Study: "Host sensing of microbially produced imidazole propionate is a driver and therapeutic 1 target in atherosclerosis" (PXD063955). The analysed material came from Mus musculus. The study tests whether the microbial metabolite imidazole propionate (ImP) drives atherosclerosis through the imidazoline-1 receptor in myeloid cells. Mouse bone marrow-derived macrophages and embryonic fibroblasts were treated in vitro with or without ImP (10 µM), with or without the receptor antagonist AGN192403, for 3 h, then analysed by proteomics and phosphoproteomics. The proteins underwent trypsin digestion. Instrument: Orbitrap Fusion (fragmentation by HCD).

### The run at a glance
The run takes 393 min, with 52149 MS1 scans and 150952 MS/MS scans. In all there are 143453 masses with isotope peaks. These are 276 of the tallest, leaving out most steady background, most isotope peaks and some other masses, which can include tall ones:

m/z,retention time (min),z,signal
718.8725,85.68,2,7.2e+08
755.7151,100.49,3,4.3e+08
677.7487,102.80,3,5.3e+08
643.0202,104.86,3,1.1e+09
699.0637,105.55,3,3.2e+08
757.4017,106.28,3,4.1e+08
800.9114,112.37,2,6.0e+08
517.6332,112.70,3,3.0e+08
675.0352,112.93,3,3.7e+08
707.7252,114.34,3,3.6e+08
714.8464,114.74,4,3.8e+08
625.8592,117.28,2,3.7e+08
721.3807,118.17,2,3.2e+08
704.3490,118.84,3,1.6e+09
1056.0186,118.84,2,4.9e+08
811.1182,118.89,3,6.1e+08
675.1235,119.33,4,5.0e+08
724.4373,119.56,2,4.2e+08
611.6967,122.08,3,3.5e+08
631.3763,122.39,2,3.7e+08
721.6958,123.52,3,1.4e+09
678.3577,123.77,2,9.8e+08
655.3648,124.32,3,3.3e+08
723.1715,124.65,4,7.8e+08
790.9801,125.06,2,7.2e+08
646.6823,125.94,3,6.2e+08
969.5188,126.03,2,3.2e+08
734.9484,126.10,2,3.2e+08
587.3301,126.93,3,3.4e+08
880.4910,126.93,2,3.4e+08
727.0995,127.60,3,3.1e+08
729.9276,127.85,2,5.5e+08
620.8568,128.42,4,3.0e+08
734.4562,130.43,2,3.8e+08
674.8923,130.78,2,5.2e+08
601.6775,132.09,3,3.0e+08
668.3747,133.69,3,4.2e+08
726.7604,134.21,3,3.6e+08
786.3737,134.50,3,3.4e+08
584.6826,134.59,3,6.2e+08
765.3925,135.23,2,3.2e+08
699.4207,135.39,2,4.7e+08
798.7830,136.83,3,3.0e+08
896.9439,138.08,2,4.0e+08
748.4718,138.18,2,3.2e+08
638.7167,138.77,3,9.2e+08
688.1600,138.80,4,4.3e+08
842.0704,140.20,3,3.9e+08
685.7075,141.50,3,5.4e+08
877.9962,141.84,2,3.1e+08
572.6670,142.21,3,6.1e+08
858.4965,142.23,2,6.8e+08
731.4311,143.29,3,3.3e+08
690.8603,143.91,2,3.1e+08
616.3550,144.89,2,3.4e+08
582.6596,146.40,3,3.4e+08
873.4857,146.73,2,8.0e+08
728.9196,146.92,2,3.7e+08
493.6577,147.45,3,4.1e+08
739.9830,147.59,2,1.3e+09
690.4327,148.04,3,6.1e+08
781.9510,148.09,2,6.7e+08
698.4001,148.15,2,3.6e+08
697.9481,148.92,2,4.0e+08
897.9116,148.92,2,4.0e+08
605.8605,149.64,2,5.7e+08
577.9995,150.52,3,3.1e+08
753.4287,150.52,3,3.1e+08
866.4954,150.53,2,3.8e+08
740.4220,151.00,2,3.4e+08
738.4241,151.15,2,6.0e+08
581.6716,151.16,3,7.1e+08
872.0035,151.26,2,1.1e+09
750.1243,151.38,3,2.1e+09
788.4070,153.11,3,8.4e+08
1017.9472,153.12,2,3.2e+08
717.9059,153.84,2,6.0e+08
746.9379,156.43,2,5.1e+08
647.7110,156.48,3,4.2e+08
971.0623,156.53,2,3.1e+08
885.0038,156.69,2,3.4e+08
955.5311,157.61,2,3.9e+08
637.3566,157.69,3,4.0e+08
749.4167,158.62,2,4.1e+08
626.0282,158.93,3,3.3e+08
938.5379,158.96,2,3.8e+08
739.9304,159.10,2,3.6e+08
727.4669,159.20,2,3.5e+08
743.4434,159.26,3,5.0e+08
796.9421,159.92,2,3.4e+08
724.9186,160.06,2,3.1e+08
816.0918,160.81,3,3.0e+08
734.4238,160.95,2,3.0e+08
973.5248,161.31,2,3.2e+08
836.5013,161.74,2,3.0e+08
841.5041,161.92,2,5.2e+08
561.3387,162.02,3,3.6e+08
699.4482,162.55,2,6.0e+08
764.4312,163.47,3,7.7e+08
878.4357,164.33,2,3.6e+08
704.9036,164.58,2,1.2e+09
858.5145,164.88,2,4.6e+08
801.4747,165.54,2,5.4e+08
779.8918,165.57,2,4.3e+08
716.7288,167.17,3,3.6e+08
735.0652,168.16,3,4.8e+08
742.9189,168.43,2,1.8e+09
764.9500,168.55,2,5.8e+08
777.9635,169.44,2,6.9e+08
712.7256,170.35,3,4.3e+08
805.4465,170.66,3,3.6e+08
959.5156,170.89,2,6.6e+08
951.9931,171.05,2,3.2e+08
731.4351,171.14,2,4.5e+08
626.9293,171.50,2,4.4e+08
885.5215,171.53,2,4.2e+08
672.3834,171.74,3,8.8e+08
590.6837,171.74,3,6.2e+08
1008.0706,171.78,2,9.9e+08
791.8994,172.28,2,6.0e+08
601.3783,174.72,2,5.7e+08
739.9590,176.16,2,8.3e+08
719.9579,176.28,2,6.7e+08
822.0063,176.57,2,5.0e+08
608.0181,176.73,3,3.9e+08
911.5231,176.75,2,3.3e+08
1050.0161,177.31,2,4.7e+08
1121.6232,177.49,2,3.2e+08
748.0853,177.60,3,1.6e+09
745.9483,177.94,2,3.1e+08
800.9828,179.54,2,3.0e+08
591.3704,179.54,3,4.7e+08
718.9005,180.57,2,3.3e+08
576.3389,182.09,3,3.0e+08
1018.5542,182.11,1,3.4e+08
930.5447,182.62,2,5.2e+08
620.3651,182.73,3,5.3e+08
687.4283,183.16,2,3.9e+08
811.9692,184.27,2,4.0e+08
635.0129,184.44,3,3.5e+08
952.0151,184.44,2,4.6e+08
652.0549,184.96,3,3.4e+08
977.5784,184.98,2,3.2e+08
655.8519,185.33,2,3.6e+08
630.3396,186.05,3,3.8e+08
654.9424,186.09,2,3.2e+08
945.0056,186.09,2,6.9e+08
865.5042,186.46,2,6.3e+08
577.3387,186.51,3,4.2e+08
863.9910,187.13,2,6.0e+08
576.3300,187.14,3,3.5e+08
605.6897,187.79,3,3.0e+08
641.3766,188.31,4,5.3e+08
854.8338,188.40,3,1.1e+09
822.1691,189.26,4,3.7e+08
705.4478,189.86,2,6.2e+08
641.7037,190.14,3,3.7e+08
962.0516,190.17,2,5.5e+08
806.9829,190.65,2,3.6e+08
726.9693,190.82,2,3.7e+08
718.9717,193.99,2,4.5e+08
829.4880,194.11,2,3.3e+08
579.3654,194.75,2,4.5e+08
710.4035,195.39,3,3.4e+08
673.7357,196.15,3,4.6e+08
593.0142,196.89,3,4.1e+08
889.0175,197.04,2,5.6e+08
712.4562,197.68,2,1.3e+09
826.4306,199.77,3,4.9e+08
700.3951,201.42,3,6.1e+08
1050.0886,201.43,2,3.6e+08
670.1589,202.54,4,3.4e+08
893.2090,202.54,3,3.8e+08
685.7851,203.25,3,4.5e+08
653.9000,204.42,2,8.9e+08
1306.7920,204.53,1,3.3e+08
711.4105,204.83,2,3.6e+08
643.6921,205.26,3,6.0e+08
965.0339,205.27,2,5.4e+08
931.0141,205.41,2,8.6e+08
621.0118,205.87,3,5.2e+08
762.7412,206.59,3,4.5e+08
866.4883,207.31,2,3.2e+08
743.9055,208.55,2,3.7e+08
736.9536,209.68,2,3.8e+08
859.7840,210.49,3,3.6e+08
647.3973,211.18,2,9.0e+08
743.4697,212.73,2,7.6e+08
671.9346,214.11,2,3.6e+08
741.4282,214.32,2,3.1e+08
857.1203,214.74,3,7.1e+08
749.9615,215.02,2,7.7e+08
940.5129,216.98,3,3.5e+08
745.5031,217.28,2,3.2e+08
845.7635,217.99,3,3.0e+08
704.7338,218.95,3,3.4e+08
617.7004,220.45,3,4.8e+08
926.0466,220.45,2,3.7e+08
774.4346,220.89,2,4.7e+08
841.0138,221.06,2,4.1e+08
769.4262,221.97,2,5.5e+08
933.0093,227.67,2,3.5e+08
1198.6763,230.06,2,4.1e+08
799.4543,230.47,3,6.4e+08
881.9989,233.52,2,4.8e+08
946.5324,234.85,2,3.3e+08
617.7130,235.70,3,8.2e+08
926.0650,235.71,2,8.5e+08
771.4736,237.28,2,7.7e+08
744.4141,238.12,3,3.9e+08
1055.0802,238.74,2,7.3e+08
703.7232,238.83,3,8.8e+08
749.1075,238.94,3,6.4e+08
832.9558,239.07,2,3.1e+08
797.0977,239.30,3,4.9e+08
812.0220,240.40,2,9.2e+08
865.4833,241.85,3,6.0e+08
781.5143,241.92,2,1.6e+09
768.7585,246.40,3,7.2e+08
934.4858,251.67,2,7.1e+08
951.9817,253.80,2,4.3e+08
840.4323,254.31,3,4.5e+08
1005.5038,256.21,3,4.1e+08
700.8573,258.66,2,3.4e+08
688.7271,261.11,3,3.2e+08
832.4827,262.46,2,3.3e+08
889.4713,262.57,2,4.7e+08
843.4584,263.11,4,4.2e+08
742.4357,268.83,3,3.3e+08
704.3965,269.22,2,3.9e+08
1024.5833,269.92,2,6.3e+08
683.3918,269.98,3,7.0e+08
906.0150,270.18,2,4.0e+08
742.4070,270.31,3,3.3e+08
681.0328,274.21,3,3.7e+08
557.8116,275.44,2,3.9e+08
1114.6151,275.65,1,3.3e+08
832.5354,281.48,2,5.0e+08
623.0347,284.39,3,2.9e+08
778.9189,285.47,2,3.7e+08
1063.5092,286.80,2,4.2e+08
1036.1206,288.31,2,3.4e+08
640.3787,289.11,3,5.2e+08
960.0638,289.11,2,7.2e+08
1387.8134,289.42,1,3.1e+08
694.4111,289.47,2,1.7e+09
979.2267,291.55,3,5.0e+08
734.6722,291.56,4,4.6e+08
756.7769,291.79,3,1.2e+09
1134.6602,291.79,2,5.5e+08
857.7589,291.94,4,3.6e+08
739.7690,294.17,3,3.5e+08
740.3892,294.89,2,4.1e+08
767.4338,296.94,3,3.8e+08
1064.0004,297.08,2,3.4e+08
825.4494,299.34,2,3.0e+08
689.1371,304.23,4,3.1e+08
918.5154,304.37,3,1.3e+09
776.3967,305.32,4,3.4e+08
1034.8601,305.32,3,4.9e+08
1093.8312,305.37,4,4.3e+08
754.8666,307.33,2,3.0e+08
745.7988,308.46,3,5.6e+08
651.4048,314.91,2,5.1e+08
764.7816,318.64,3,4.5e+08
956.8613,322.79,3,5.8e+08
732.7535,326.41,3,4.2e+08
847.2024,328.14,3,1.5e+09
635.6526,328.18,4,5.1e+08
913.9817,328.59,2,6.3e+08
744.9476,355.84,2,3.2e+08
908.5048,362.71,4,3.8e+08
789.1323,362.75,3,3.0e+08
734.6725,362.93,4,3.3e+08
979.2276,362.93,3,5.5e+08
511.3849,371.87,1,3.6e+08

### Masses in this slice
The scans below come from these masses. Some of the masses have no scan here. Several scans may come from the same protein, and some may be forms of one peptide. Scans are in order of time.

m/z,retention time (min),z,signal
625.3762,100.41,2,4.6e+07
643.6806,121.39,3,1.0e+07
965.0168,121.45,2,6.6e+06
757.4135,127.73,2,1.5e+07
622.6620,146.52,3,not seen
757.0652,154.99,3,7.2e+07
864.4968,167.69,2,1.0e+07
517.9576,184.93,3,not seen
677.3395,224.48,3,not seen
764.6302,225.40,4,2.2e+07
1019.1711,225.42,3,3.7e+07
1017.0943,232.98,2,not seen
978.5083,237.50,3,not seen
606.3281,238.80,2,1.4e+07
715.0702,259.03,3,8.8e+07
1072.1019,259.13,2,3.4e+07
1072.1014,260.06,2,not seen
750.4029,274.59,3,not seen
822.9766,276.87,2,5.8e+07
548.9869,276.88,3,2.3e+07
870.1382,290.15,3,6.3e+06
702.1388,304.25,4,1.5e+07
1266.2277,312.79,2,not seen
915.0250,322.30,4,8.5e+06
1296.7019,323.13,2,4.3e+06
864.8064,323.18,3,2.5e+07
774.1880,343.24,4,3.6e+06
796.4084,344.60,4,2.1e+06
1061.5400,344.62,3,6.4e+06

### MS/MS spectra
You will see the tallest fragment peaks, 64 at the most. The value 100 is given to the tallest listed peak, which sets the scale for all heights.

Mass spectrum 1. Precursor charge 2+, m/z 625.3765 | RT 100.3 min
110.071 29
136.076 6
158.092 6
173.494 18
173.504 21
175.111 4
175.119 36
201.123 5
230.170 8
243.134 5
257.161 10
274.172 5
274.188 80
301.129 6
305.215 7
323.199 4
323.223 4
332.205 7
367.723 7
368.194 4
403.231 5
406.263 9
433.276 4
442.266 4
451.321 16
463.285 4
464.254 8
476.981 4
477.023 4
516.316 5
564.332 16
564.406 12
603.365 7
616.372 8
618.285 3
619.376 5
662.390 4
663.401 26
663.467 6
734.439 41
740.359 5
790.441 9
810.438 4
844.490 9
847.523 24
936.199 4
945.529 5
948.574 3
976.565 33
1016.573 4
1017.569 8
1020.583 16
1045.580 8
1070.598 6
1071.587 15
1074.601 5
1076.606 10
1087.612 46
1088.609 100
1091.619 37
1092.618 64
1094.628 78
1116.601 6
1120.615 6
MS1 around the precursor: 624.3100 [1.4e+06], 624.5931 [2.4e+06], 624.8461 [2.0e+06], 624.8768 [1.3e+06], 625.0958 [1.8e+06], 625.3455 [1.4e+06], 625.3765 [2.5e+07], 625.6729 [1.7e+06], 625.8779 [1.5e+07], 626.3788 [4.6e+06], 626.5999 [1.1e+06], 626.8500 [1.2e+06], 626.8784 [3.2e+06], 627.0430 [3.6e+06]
Peaks accounted for: y1 at 175.12; y2 at 274.19; y3 at 403.23; y4 at 516.32; y8 at 844.49; b1 at 406.26; b2 at 463.29; b3 at 564.33; b4 at 663.40; b5 at 734.44; b6 at 847.52; b7 at 976.57; y1-NH3 at 158.09; y2-NH3 at 257.16; a7 at 948.57; parent-H2O^2+ at 616.37; whole tag at 305.22
Call: [TMTpro]-TGTVALEVR (prob. 99%)
From: Fatty acid synthase (Fasn, P19096)

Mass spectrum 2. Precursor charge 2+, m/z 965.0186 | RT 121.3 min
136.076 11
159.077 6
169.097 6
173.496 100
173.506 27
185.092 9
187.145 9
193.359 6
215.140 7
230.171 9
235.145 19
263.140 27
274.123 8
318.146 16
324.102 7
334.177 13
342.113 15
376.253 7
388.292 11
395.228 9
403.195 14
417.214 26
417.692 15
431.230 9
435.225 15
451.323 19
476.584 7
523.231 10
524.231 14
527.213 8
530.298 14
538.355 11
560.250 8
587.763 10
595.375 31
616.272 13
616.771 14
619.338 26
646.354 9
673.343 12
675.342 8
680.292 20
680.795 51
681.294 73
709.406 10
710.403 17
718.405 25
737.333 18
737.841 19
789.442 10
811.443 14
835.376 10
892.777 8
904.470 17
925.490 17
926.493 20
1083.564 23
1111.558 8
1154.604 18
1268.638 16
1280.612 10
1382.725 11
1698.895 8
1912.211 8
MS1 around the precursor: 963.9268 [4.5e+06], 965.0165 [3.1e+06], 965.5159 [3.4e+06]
Peaks accounted for: y1 at 451.32; y2 at 538.36; y3 at 595.38; y4 at 710.40; y5 at 811.44; y6 at 925.49; y8 at 1083.56; y9 at 1154.60; y10 at 1268.64; b2 at 263.14; b3 at 334.18; b4 at 435.23; b4-H2O at 417.21; b5-H2O at 530.30; a2 at 235.15; imm. Y at 136.08
Call: VYATILNAGTNTDGSK[TMTpro] (prob. 99%)
From: Fatty acid synthase (Fasn, P19096)

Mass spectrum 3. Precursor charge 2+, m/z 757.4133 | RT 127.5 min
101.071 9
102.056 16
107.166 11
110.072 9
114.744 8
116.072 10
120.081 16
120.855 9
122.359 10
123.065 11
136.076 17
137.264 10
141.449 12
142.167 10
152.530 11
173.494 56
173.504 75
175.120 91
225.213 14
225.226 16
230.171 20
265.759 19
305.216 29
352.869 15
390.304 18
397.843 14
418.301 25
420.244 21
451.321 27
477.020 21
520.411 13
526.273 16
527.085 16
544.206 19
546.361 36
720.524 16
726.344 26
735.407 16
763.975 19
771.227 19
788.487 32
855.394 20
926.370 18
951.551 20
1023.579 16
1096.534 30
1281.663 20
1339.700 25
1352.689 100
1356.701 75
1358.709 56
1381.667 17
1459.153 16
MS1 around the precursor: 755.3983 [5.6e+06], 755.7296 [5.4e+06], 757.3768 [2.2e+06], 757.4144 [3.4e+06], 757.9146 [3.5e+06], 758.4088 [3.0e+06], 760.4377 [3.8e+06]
Peaks accounted for: y1 at 175.12; y6 at 726.34; y7 at 855.39; y9 at 1096.53; b1 at 418.30; b2 at 546.36; b4 at 788.49; b5 at 951.55; a1 at 390.30; imm. Q at 101.07; imm. E at 102.06; imm. Y at 136.08; whole tag at 305.22
Call: [TMTpro]-LQLEYTATDR (prob. 99%)
From: Fatty acid synthase (Fasn, P19096)

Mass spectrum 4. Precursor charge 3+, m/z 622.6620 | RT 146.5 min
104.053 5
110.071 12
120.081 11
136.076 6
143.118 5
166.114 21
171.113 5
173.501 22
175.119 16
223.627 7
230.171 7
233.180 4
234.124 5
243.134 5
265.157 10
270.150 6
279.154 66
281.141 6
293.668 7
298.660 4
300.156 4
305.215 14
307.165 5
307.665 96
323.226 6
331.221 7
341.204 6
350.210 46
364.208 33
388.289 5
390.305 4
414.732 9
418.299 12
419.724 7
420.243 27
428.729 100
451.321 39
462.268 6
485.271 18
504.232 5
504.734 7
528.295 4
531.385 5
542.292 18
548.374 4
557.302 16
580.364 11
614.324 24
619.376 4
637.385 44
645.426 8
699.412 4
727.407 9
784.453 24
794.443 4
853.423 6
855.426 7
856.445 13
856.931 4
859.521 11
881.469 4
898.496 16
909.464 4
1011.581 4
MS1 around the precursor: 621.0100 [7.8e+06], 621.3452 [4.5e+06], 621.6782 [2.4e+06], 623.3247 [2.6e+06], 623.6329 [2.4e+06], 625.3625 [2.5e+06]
Peaks accounted for: y1 at 175.12; y2 at 331.22; y2^2+ at 166.11; y3^2+ at 223.63; y4^2+ at 281.14; y8^2+ at 504.23; b1 at 418.30; b2 at 531.39; b4 at 645.43; b6 at 859.52; a1 at 390.31; imm. M at 104.05; whole tag at 305.22
Call: [TMTpro]-LIGGVDMVTDDDRR (prob. 90%)
From: Fatty acid synthase (Fasn, P19096)

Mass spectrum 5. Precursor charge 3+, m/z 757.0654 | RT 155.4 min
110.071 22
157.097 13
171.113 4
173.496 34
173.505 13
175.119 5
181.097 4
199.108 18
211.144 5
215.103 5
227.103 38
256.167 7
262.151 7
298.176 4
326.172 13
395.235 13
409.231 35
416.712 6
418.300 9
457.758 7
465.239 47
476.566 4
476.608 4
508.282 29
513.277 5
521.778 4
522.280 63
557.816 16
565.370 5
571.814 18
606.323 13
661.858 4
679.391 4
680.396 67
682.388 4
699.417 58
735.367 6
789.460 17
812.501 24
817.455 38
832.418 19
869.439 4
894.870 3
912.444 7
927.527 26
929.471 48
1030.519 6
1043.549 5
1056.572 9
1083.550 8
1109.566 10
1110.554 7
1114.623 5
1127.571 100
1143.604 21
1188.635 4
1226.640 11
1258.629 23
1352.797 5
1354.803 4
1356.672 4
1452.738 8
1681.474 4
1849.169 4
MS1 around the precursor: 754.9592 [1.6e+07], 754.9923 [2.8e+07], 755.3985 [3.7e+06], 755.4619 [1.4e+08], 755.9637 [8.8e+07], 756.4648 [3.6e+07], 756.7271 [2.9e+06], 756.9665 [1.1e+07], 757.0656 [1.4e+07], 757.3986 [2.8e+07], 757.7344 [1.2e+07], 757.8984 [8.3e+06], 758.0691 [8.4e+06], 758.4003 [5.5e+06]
Peaks accounted for: y1 at 175.12; y2 at 262.15; y6 at 606.32; y7 at 735.37; y8 at 832.42; y8^2+ at 416.71; y9 at 929.47; y9^2+ at 465.24; y10 at 1030.52; y11 at 1127.57; y12 at 1226.64; y14 at 1452.74; b1 at 418.30; b2 at 565.37; b3 at 680.40; b4 at 817.46; b4^2+ at 409.23; b5^2+ at 457.76; b6 at 1043.55; b6^2+ at 522.28; b7^2+ at 571.81; y9-NH3 at 912.44; y11-H2O at 1109.57; y11-NH3 at 1110.55; b6-H2O^2+ at 513.28; b9-H2O^2+ at 661.86; a4 at 789.46; internal PT-CO at 171.11; internal PT-H2O at 181.10; internal PT at 199.11; internal PE at 227.10; internal VPT at 298.18; internal PEV at 326.17; imm. H at 110.07
Call: [TMTpro]-LFDHPEVPTPPESASVSR (prob. 99%)
From: Fatty acid synthase (Fasn, P19096)

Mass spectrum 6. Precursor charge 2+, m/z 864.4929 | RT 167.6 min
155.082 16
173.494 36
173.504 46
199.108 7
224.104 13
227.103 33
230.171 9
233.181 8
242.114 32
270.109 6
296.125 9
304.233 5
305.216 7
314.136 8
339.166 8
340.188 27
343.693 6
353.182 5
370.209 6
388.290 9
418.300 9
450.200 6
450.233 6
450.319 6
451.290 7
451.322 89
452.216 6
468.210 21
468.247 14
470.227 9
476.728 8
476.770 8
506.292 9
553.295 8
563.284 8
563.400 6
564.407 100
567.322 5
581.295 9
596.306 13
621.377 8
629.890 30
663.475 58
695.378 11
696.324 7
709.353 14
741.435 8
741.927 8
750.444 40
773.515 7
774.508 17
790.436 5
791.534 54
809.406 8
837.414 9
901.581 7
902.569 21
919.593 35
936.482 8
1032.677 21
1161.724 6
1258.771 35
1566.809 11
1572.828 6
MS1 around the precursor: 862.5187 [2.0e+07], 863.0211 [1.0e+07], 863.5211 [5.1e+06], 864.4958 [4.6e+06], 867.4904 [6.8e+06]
Peaks accounted for: y1 at 451.32; y2 at 564.41; y3 at 663.48; y4 at 791.53; y5 at 919.59; y6 at 1032.68; y7 at 1161.72; y8 at 1258.77; y8^2+ at 629.89; y11^2+ at 750.44; b5 at 470.23; b7 at 696.32; b8 at 809.41; y4-NH3 at 774.51; y5-NH3 at 902.57; y8-NH3^2+ at 621.38; y11-H2O^2+ at 741.44; y11-NH3^2+ at 741.93; b5-H2O at 452.22; internal PG at 155.08; internal PE-CO at 199.11; internal PGS-H2O at 224.10; internal PE at 227.10; internal PGS at 242.11; internal DPG at 270.11; internal SPE-H2O at 296.13; internal SPE at 314.14; internal PGSP at 339.17; internal PEL at 340.19; internal LQQ at 370.21; internal PGSPE at 468.21; internal PELQ at 468.25; internal PGSPEL at 581.30; internal PELQQ at 596.31; internal PELQQV at 695.38; whole tag at 305.22
Call: LDPGSPELQQVLK[TMTpro] (prob. 99%)
From: Fatty acid synthase (Fasn, P19096)

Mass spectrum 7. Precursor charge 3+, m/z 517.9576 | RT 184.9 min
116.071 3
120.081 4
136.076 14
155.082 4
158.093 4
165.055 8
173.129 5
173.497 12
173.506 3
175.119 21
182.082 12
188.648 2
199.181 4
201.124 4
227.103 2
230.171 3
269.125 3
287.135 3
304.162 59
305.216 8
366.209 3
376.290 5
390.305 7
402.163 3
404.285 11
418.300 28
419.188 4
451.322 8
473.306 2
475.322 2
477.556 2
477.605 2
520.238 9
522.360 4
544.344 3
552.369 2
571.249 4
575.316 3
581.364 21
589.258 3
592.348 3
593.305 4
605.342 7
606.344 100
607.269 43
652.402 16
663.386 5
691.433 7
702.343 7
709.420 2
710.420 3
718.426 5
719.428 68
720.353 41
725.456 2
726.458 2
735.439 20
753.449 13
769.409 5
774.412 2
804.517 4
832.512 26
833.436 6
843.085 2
Peaks accounted for: y1 at 175.12; y2 at 304.16; y3 at 419.19; y4 at 520.24; y5 at 607.27; y6 at 720.35; y7 at 833.44; b1 at 404.29; b3 at 606.34; b4 at 719.43; b5 at 832.51; y1-NH3 at 158.09; y2-NH3 at 287.14; y3-NH3 at 402.16; y5-H2O at 589.26; y6-H2O at 702.34; b2-H2O at 473.31; a1 at 376.29; a4 at 691.43; a5 at 804.52; internal LS-CO at 173.13; internal LS at 201.12; whole tag at 305.22
Call: [TMTpro]-VSDLLLSTDER (prob. 99%)
From: Fatty acid synthase (Fasn, P19096)

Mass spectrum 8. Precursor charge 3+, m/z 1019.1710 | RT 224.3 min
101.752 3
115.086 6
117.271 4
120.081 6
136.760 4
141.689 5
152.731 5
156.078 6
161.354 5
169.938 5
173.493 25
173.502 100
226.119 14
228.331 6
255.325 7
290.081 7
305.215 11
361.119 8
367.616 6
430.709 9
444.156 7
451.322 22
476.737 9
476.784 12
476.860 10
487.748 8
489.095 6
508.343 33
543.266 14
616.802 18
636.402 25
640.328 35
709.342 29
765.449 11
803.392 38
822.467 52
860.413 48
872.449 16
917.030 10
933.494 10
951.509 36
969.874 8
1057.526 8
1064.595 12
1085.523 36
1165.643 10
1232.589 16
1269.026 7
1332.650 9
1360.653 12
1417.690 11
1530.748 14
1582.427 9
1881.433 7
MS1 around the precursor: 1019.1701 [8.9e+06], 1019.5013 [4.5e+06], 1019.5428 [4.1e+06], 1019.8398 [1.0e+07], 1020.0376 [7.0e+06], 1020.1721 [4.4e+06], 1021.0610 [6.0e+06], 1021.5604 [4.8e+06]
Peaks accounted for: y1 at 451.32; y2 at 508.34; y3 at 636.40; y4 at 765.45; y5 at 822.47; y6 at 951.51; y7 at 1064.60; y8 at 1165.64; b3 at 640.33; b4 at 803.39; b5 at 860.41; b7 at 1085.52; b8 at 1232.59; b9 at 1360.65; b11 at 1530.75; y6-H2O at 933.49; a7 at 1057.53; a9 at 1332.65; internal PQ at 226.12; internal C[Carbamidomethyl]E at 290.08; internal C[Carbamidomethyl]EA at 361.12; imm. F at 120.08; whole tag at 305.22
Call: [TMTpro]-GYDYGPQFQGIC[Carbamidomethyl]EATLEGEQGK[TMTpro] (prob. 99%)
From: Fatty acid synthase (Fasn, P19096)

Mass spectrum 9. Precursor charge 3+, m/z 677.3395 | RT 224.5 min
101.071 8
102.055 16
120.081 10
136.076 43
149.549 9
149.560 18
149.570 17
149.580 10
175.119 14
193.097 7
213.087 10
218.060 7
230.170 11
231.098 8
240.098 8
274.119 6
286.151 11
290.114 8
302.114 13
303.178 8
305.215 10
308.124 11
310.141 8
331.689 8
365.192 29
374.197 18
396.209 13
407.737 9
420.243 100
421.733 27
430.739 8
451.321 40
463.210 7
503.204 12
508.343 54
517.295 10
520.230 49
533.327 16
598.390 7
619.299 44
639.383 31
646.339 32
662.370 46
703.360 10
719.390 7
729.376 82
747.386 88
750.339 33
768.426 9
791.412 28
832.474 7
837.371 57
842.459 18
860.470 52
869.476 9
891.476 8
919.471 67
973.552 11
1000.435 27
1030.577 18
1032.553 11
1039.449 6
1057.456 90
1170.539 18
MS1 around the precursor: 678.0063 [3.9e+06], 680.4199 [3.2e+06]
Peaks accounted for: y1 at 175.12; y2 at 303.18; y3 at 463.21; y4 at 520.23; y5 at 619.30; y6 at 750.34; y7 at 837.37; y8 at 1000.44; y9 at 1057.46; y10 at 1170.54; b1 at 420.24; b2 at 517.30; b3 at 646.34; b4 at 747.39; b5 at 860.47; b6 at 973.55; b7 at 1030.58; y2-NH3 at 286.15; y4-NH3 at 503.20; y9-H2O at 1039.45; b4-H2O at 729.38; b5-H2O at 842.46; a4 at 719.39; a5 at 832.47; internal ET-H2O at 213.09; internal GC[Carbamidomethyl] at 218.06; internal ET at 231.10; internal GYS-H2O at 290.11; internal GYS at 308.12; imm. Q at 101.07; imm. E at 102.06; imm. Y at 136.08; whole tag at 305.22
Call: [TMTpro]-DPETLLGYSMVGC[Carbamidomethyl]QR (prob. 99%)
From: Fatty acid synthase (Fasn, P19096)

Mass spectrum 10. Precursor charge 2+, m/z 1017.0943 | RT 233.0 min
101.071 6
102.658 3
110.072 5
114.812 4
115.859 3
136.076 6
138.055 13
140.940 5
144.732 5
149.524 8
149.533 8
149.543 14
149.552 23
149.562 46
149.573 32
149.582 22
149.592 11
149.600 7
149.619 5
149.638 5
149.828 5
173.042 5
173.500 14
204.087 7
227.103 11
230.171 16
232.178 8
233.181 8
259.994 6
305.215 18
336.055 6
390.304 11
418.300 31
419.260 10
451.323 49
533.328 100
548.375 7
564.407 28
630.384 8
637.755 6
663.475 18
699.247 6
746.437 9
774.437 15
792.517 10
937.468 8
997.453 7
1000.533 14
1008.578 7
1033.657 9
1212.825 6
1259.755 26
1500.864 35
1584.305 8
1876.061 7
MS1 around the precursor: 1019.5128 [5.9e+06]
Relative to scan 6, this peptide measures about 305.20 Da heavier. Recurring here: that scan's y1, y2 and y3.
Peaks accounted for: y1 at 451.32; y2 at 564.41; y3 at 663.48; y4 at 792.52; y6 at 1033.66; y8 at 1259.76; y11 at 1500.86; b1 at 418.30; b2 at 533.33; b3 at 630.38; b5 at 774.44; b7 at 1000.53; a1 at 390.30; a5 at 746.44; parent-NH3^2+ at 1008.58; internal PE at 227.10; imm. Q at 101.07; whole tag at 305.22
Call: [TMTpro]-LDPGSPELQQ[Deamidated]VLK[TMTpro] (prob. 95%)
From: Fatty acid synthase (Fasn, P19096)

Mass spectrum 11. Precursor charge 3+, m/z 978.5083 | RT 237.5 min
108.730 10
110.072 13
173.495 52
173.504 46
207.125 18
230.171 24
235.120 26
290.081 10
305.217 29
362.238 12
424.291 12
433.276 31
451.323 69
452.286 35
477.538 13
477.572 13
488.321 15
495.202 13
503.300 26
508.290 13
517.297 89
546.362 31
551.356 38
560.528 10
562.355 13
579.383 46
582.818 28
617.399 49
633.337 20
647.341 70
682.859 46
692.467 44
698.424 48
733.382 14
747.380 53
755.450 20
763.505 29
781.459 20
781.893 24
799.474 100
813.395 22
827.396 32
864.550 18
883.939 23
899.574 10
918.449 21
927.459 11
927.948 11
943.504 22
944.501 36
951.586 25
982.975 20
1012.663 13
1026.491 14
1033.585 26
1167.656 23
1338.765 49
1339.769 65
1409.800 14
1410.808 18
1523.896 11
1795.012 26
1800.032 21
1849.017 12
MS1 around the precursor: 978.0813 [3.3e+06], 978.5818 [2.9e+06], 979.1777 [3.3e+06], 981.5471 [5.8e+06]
Peaks accounted for: y1 at 451.32; y2 at 579.38; y3 at 692.47; y4 at 763.51; y5 at 864.55; y6 at 951.59; y8 at 1167.66; b1 at 452.29; b2 at 551.36; b3 at 698.42; b4 at 799.47; b6 at 1033.59; b6^2+ at 517.30; b7^2+ at 582.82; b8^2+ at 647.34; b9^2+ at 682.86; b10^2+ at 747.38; b11^2+ at 827.40; b12^2+ at 883.94; b13^2+ at 927.46; y2-NH3 at 562.36; b4-H2O at 781.46; b6-H2O^2+ at 508.29; b13-H2O^2+ at 918.45; b14-H2O^2+ at 982.98; b15-H2O^2+ at 1026.49; a1 at 424.29; internal PH-CO at 207.13; internal PH at 235.12; internal EC[Carbamidomethyl] at 290.08; internal PHME at 495.20; imm. H at 110.07; whole tag at 305.22
Call: [TMTpro]-FVFTPHMEAEC[Carbamidomethyl]LSESTALQK[TMTpro] (prob. 99%)
From: Fatty acid synthase (Fasn, P19096)

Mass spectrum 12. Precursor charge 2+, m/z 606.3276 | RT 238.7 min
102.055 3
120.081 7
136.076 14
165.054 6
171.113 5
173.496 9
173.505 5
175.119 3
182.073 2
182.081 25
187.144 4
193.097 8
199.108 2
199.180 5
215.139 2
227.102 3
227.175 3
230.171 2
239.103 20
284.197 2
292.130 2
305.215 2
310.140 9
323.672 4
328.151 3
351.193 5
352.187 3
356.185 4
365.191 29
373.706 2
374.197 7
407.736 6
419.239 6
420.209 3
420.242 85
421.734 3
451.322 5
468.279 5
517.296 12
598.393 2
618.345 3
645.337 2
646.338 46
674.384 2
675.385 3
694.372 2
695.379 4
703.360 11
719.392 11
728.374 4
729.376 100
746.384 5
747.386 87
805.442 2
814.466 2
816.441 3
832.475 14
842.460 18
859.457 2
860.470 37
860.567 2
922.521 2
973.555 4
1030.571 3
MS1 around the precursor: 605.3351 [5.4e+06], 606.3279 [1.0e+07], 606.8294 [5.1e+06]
Relative to scan 9, this peptide measures about 818.36 Da lighter. Shared peaks include that scan's b1, b2, b3, b4, b5, b6 and b7. Shifted by that mass: scan 9's y8 to 182.08 (y1 here), y9 to 239.10 (y2 here), y10 to 352.19 (y3 here).
Peaks accounted for: y1 at 182.08; y2 at 239.10; y3 at 352.19; b1 at 420.24; b2 at 517.30; b3 at 646.34; b4 at 747.39; b5 at 860.47; b6 at 973.56; b7 at 1030.57; b4-H2O at 729.38; b5-H2O at 842.46; a3 at 618.35; a4 at 719.39; a5 at 832.48; internal LG at 171.11; internal TL-CO at 187.14; internal PE-CO at 199.11; internal LL-CO at 199.18; internal TL at 215.14; internal PE at 227.10; internal LL at 227.18; internal LLG at 284.20; internal PET-H2O at 310.14; internal PET at 328.15; imm. E at 102.06; imm. Y at 136.08; whole tag at 305.22
Call: [TMTpro]-DPETLLGY (prob. 99%)
From: Fatty acid synthase (Fasn, P19096)

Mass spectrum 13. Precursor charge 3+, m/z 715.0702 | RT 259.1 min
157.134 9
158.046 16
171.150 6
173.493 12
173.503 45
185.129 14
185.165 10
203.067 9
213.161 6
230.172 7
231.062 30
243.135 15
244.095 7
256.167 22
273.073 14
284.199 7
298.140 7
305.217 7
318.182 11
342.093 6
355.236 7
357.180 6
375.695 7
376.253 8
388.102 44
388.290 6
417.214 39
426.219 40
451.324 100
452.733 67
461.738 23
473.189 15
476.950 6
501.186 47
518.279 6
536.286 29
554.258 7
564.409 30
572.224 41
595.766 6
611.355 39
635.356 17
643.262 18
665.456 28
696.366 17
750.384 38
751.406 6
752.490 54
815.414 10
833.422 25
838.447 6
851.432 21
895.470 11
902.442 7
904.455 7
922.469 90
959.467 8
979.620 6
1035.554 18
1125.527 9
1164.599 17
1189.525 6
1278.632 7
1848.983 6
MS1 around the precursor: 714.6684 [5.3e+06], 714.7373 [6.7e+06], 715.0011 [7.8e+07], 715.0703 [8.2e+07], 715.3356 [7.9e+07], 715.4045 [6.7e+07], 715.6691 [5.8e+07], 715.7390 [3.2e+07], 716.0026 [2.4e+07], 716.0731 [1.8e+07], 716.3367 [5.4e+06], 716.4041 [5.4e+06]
Peaks accounted for: y1 at 451.32; y2 at 564.41; y3 at 665.46; y4 at 752.49; y6 at 979.62; b1 at 376.25; b2 at 536.29; b3 at 635.36; b4 at 750.38; b5 at 851.43; b6 at 922.47; b7 at 1035.55; b8 at 1164.60; b9 at 1278.63; b2-H2O at 518.28; b5-H2O at 833.42; b6-H2O at 904.46; internal LEN at 357.18; whole tag at 305.22
Call: [TMTpro]-AC[Carbamidomethyl]VDTALENLSTLK[TMTpro] (prob. 99%)
From: Fatty acid synthase (Fasn, P19096)

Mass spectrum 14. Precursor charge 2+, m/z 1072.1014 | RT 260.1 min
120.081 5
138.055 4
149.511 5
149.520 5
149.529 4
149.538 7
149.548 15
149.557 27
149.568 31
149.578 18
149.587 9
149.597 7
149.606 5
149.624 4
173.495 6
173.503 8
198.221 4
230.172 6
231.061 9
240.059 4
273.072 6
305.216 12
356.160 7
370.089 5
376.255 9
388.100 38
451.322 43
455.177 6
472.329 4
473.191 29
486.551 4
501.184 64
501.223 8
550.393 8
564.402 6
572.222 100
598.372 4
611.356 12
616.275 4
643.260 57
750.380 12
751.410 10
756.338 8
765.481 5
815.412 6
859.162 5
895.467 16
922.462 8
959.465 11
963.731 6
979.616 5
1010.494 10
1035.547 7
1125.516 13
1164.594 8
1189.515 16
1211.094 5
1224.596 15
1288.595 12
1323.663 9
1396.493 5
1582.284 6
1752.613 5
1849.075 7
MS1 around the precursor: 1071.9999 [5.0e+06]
The same neutral mass as scan 13, in a different charge state. Recurring here: scan 13's b1, b4, b6, b7, b8, y1, y2 and y6.
Peaks accounted for: y1 at 451.32; y2 at 564.40; y6 at 979.62; b1 at 376.26; b4 at 750.38; b6 at 922.46; b7 at 1035.55; b8 at 1164.59; whole tag at 305.22
Call: [TMTpro]-AC[Carbamidomethyl]VDTALENLSTLK[TMTpro] (prob. 90%)
From: Fatty acid synthase (Fasn, P19096)

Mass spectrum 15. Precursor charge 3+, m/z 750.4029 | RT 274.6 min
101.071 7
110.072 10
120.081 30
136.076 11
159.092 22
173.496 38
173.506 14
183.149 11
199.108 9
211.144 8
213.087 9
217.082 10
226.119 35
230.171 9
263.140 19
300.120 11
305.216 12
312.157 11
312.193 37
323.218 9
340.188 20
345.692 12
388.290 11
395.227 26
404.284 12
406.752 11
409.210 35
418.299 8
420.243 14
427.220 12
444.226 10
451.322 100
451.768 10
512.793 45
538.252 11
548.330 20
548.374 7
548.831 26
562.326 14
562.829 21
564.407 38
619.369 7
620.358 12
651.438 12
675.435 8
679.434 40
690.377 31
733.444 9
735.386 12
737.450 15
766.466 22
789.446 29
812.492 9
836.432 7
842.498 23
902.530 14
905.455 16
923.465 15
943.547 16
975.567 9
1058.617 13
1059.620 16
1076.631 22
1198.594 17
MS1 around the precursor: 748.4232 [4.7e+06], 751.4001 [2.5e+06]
Peaks accounted for: y1 at 451.32; y2 at 564.41; y3 at 651.44; y4 at 766.47; b3 at 620.36; b4 at 735.39; b5 at 836.43; b6 at 923.47; b8 at 1198.59; b6-H2O at 905.46; imm. Q at 101.07; imm. F at 120.08; imm. W at 159.09; whole tag at 305.22
Call: [TMTpro]-SVEDTSFQWVDSLK[TMTpro] (prob. 99%)
From: Fatty acid synthase (Fasn, P19096)

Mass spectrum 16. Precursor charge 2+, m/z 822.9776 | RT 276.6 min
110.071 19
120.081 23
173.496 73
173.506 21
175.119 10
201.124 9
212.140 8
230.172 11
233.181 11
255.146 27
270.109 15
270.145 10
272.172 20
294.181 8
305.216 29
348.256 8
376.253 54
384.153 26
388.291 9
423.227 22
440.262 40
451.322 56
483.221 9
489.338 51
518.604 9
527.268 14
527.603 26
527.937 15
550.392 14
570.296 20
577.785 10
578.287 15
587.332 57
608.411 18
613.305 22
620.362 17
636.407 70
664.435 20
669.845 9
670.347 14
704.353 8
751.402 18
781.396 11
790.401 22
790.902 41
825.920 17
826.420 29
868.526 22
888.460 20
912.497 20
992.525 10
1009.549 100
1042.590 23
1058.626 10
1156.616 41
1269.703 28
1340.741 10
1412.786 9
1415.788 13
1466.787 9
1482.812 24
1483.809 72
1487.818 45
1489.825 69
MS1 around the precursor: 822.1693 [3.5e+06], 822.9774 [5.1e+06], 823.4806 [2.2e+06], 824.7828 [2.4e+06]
Peaks accounted for: y1 at 175.12; y2 at 272.17; y4 at 440.26; y5 at 587.33; y8 at 912.50; y9 at 1009.55; y10 at 1156.62; y11 at 1269.70; b1 at 376.25; b2 at 489.34; b3 at 636.41; b7 at 1058.63; y2-NH3 at 255.15; y9-NH3 at 992.53; a1 at 348.26; a3 at 608.41; internal PPV at 294.18; internal PPVE at 423.23; internal PPVEF at 570.30; imm. F at 120.08; whole tag at 305.22
Call: [TMTpro]-ALFPPVEFPAPR (prob. 99%)
From: Fatty acid synthase (Fasn, P19096)

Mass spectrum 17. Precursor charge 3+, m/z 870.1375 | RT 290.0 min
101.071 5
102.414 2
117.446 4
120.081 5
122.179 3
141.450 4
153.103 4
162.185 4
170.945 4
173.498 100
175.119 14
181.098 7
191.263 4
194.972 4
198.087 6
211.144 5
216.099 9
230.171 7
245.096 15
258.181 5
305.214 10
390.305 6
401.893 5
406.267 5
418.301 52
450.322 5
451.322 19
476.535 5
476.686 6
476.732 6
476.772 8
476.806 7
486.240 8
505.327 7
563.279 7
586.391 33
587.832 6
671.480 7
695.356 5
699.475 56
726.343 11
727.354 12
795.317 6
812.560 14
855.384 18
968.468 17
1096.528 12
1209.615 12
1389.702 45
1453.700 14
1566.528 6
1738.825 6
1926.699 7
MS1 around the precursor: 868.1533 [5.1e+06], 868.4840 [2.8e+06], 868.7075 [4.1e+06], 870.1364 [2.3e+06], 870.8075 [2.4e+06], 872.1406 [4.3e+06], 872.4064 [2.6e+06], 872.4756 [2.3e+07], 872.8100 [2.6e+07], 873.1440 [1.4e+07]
Compared with scan 3, this peptide measures about 1094.58 Da heavier. The peaks in common include scan 3's b1, y1, y6, y7 and y9.
Peaks accounted for: y1 at 175.12; y5 at 563.28; y6 at 726.34; y7 at 855.38; y8 at 968.47; y9 at 1096.53; y10 at 1209.62; y12 at 1453.70; y12^2+ at 727.35; b1 at 418.30; b3 at 586.39; b4 at 699.48; b5 at 812.56; y12-CH4SO at 1389.70; y12-CH4SO^2+ at 695.36; a1 at 390.31; a4 at 671.48; internal NT-H2O at 198.09; internal NT at 216.10; internal PM[Oxidation] at 245.10; internal QPM[Oxidation]L at 486.24; imm. Q at 101.07; whole tag at 305.21
Call: [TMTpro]-IPALLNTQPM[Oxidation]LQLEYTATDR (prob. 99%)
From: Fatty acid synthase (Fasn, P19096)

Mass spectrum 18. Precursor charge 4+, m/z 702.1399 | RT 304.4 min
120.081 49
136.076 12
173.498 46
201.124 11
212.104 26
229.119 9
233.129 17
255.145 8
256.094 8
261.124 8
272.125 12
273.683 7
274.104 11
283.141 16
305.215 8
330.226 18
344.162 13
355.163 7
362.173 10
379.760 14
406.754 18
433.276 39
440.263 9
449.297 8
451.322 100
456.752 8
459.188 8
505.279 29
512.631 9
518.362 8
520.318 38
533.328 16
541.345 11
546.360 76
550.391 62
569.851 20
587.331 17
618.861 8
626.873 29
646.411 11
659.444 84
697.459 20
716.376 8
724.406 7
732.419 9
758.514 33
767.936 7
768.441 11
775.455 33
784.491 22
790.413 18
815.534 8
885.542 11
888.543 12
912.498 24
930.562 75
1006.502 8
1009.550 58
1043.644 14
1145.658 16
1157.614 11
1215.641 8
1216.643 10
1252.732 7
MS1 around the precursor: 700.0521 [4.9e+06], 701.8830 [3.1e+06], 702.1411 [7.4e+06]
Peaks accounted for: y4 at 440.26; y5 at 587.33; y6 at 716.38; y8 at 912.50; y8^2+ at 456.75; y9 at 1009.55; y9^2+ at 505.28; b2 at 541.35; b5^2+ at 406.75; b7^2+ at 520.32; b8^2+ at 569.85; b9 at 1252.73; b9^2+ at 626.87; b11^2+ at 732.42; b12^2+ at 767.94; y2-NH3 at 255.15; internal PNA at 283.14; imm. F at 120.08; whole tag at 305.22; b12^2+ 13C at 768.44
Call: [TMTpro]-VHLTGINVNPNALFPPVEFPAPR at M+2 (prob. 50%); or [TMTpro]-VHLTGINVNPN[Deamidated]ALFPPVEFPAPR at M+1 (prob. 40%)
Deamidation and a 13C precursor both add about 1 Da.
From: Fatty acid synthase (Fasn, P19096)
Apparently also in the isolation window: [TMTpro]-QILVGDIGDTVEDPYTSFVK[TMTpro] (4+), giving y1 at 451.32; b2 at 546.36; y2 at 550.39; b3 at 659.44; y3 at 697.46; b4 at 758.51; y4 at 784.49; b5 at 815.53; y5 at 885.54; b6 at 930.56; b7 at 1043.64; y7 at 1145.66

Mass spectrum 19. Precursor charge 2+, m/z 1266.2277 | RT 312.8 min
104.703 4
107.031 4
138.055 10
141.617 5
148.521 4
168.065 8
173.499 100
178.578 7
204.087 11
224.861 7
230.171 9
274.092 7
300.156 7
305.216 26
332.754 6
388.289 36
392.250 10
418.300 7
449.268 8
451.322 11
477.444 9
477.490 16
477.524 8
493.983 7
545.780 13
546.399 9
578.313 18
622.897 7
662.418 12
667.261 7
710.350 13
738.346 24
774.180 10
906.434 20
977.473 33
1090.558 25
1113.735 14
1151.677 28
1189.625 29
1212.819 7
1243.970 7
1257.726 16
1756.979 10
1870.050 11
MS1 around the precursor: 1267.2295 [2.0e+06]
Peaks accounted for: y3 at 662.42; b1 at 392.25; b2 at 449.27; b3 at 578.31; b4 at 738.35; b6 at 906.43; b7 at 977.47; b8 at 1090.56; b9 at 1189.63; b15 at 1756.98; b16 at 1870.05; b17^2+ at 1151.68; a4 at 710.35; parent-NH3^2+ at 1257.73; whole tag at 305.22
Call: [TMTpro]-SGEC[Carbamidomethyl]PAALVGGINLLLK[TMTpro]PN (prob. 99%)
From: Fatty acid synthase (Fasn, P19096)

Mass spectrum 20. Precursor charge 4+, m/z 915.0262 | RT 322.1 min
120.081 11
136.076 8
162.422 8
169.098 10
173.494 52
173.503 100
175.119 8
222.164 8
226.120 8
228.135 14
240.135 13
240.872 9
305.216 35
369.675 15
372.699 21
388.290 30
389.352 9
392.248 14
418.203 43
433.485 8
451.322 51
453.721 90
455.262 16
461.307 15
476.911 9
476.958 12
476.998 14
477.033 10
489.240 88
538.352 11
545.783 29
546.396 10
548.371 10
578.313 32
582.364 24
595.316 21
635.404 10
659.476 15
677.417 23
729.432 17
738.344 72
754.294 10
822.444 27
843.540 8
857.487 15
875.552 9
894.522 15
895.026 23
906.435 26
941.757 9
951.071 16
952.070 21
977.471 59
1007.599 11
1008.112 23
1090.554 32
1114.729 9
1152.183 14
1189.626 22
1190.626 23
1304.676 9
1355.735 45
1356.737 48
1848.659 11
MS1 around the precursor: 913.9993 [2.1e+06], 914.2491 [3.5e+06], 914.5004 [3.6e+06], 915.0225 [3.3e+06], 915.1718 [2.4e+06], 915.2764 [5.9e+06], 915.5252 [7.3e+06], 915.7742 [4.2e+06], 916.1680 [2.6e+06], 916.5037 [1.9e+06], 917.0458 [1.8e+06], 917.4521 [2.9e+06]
Against scan 19, this peptide measures about 1125.63 Da heavier. Recurring here: that scan's b1, b3, b4, b6, b7, b8 and b9.
Peaks accounted for: y1 at 451.32; y2 at 582.36; y3 at 729.43; y4 at 857.49; y9 at 1355.74; y10^2+ at 894.52; y11^2+ at 951.07; y12^2+ at 1007.60; b1 at 392.25; b3 at 578.31; b4 at 738.34; b6 at 906.44; b7 at 977.47; b8 at 1090.55; b9 at 1189.63; internal GGI at 228.14; internal PAA at 240.14; internal LLK[TMTpro] at 659.48; imm. F at 120.08; whole tag at 305.22; y10^2+ 13C at 895.03; b9 13C at 1190.63; y9 13C at 1356.74
Call: [TMTpro]-SGEC[Carbamidomethyl]PAALVGGINLLLK[TMTpro]PNTSVQFMK[TMTpro] (prob. 99%)
From: Fatty acid synthase (Fasn, P19096)

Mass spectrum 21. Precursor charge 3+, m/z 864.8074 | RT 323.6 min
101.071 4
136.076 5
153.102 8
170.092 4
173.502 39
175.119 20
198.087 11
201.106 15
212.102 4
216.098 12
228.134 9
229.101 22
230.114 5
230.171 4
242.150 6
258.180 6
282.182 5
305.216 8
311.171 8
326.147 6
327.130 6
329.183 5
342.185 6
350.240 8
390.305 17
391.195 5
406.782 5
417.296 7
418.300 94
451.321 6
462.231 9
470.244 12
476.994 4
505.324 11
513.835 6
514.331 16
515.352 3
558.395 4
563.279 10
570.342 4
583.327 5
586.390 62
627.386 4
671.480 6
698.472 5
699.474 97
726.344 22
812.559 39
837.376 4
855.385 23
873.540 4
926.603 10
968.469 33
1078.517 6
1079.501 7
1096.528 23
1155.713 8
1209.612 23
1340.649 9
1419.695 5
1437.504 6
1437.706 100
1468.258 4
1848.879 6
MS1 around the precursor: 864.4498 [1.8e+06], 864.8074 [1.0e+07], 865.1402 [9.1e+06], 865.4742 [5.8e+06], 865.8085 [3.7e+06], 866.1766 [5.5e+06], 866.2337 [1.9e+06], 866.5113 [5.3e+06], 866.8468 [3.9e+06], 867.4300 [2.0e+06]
Compared with scan 17, the neutral mass is about 15.99 Da lighter. Shared peaks include scan 17's b5, y1, y5, y6, y7, y8, y9 and y10. Shifted by that mass: scan 17's y12 to 1437.71.
Peaks accounted for: y1 at 175.12; y3 at 391.20; y4 at 462.23; y5 at 563.28; y6 at 726.34; y7 at 855.39; y8 at 968.47; y9 at 1096.53; y10 at 1209.61; y11 at 1340.65; y12 at 1437.71; b1 at 418.30; b2 at 515.35; b3 at 586.39; b4 at 699.47; b5 at 812.56; b6 at 926.60; b8 at 1155.71; y7-H2O at 837.38; y9-H2O at 1078.52; y9-NH3 at 1079.50; y12-H2O at 1419.70; a1 at 390.31; a3 at 558.40; a4 at 671.48; internal NT-H2O at 198.09; internal PM-CO at 201.11; internal TQ-H2O at 212.10; internal NT at 216.10; internal LN at 228.13; internal PM at 229.10; internal TQ at 230.11; internal LQ at 242.15; internal PAL at 282.18; internal LNT-H2O at 311.17; internal LNT at 329.18; internal PML at 342.19; internal QPML at 470.24; internal PMLQL at 583.33; imm. Q at 101.07; imm. Y at 136.08; whole tag at 305.22
Call: [TMTpro]-IPALLNTQPMLQLEYTATDR (prob. 99%)
From: Fatty acid synthase (Fasn, P19096)

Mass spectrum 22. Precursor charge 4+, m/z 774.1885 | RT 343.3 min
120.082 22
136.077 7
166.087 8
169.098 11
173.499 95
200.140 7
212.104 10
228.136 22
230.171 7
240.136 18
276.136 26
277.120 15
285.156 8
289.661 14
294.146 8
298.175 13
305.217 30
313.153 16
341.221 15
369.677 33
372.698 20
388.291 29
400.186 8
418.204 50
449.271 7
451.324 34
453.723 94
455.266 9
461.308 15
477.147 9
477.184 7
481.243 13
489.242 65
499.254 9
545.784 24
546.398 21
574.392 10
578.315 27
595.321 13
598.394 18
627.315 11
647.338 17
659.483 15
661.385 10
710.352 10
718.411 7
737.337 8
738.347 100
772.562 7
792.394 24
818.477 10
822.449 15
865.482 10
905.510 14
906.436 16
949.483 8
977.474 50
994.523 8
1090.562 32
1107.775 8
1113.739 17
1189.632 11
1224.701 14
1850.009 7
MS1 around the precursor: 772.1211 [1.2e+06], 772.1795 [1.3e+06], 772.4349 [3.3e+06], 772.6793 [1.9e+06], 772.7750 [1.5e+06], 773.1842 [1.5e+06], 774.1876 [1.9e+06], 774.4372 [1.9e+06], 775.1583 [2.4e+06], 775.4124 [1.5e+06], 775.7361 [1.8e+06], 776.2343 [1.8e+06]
Compared with scan 19, the neutral mass is about 562.28 Da heavier. Recurring here: scan 19's b2, b3, b4, b6, b7, b8 and b9. Shifted by that mass: scan 19's y3 to 1224.70 (y8 here).
Peaks accounted for: y1 at 166.09; y2 at 294.15; y7 at 792.39; y8 at 1224.70; b2 at 449.27; b3 at 578.32; b4 at 738.35; b6 at 906.44; b7 at 977.47; b8 at 1090.56; b9 at 1189.63; y2-H2O at 276.14; y2-NH3 at 277.12; a4 at 710.35; a7 at 949.48; internal GGI at 228.14; internal PAA at 240.14; internal GIN at 285.16; internal PNT at 313.15; internal INL at 341.22; internal PNTS at 400.19; internal PNTSV at 499.25; internal PNTSVQ at 627.32; internal LLK[TMTpro] at 659.48; internal LLLK[TMTpro] at 772.56; imm. F at 120.08; whole tag at 305.22
Call: [TMTpro]-SGEC[Carbamidomethyl]PAALVGGINLLLK[TMTpro]PNTSVQF (prob. 90%)
From: Fatty acid synthase (Fasn, P19096)

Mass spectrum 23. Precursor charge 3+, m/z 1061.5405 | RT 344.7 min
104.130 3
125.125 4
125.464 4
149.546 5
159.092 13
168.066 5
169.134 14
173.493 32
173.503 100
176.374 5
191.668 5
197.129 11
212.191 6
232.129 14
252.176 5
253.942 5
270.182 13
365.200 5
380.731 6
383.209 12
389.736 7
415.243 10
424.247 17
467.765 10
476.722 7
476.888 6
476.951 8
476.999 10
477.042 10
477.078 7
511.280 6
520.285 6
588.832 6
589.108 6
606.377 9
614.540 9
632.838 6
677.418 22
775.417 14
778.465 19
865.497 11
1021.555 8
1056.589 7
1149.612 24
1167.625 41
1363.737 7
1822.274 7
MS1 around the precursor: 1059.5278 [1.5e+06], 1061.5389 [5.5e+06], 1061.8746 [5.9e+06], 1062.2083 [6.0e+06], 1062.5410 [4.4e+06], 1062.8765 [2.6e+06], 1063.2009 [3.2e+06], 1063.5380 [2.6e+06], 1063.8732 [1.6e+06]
Peaks accounted for: y2 at 232.13; b3 at 606.38; b4 at 677.42; b5 at 778.47; b6 at 865.50; b9 at 1167.63; b11 at 1363.74; b8-H2O at 1021.56; b9-H2O at 1149.61; internal VGL at 270.18; internal PVW at 383.21; imm. W at 159.09
Call: [TMTpro]-STLATSSSQPVWLTAMDC[Carbamidomethyl]PTSGVVGLVN (prob. 90%)
From: Fatty acid synthase (Fasn, P19096)

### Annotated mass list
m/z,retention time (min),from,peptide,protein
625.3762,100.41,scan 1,[TMTpro]-TGTVALEVR,Fasn
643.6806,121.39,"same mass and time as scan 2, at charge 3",VYATILNAGTNTDGSK[TMTpro],Fasn
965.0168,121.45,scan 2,VYATILNAGTNTDGSK[TMTpro],Fasn
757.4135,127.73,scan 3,[TMTpro]-LQLEYTATDR,Fasn
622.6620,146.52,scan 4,[TMTpro]-LIGGVDMVTDDDRR,Fasn
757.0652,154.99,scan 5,[TMTpro]-LFDHPEVPTPPESASVSR,Fasn
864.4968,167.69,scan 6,LDPGSPELQQVLK[TMTpro],Fasn
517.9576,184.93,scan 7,[TMTpro]-VSDLLLSTDER,Fasn
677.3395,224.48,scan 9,[TMTpro]-DPETLLGYSMVGC[Carbamidomethyl]QR,Fasn
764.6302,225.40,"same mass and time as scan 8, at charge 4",[TMTpro]-GYDYGPQFQGIC[Carbamidomethyl]EATLEGEQGK[TMTpro],Fasn
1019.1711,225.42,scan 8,[TMTpro]-GYDYGPQFQGIC[Carbamidomethyl]EATLEGEQGK[TMTpro],Fasn
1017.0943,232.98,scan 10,[TMTpro]-LDPGSPELQQ[Deamidated]VLK[TMTpro],Fasn
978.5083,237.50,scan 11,[TMTpro]-FVFTPHMEAEC[Carbamidomethyl]LSESTALQK[TMTpro],Fasn
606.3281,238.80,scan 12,[TMTpro]-DPETLLGY,Fasn
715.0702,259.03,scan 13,[TMTpro]-AC[Carbamidomethyl]VDTALENLSTLK[TMTpro],Fasn
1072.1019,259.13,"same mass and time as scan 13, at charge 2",[TMTpro]-AC[Carbamidomethyl]VDTALENLSTLK[TMTpro],Fasn
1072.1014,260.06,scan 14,[TMTpro]-AC[Carbamidomethyl]VDTALENLSTLK[TMTpro],Fasn
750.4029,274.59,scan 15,[TMTpro]-SVEDTSFQWVDSLK[TMTpro],Fasn
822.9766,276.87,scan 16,[TMTpro]-ALFPPVEFPAPR,Fasn
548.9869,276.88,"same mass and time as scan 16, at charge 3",[TMTpro]-ALFPPVEFPAPR,Fasn
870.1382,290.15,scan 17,[TMTpro]-IPALLNTQPM[Oxidation]LQLEYTATDR,Fasn
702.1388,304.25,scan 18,[TMTpro]-VHLTGINVNPNALFPPVEFPAPR at M+2 (uncertain),Fasn
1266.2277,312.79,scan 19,[TMTpro]-SGEC[Carbamidomethyl]PAALVGGINLLLK[TMTpro]PN,Fasn
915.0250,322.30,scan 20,[TMTpro]-SGEC[Carbamidomethyl]PAALVGGINLLLK[TMTpro]PNTSVQFMK[TMTpro],Fasn
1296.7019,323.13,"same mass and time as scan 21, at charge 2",[TMTpro]-IPALLNTQPMLQLEYTATDR,Fasn
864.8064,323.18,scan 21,[TMTpro]-IPALLNTQPMLQLEYTATDR,Fasn
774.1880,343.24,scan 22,[TMTpro]-SGEC[Carbamidomethyl]PAALVGGINLLLK[TMTpro]PNTSVQF,Fasn
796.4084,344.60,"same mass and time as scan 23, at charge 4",[TMTpro]-STLATSSSQPVWLTAMDC[Carbamidomethyl]PTSGVVGLVN,Fasn
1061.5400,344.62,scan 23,[TMTpro]-STLATSSSQPVWLTAMDC[Carbamidomethyl]PTSGVVGLVN,Fasn

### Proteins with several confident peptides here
- Scans 1, 2, 3, 4, 5, 6, 7, 8, 9, 10, 11, 12, 13, 14, 15, 16, 17, 18, 19, 20, 21, 22 and 23: 20 peptides of Fatty acid synthase (Fasn, P19096). These scans cover residues 26-39, 123-137, 177-202, 242-257, 534-544, 803-825, 928-936, 968-985, 999-1020, 1118-1137, 1221-1234, 1251-1270, 1410-1451 and 1479-1491 of its 2504 residues.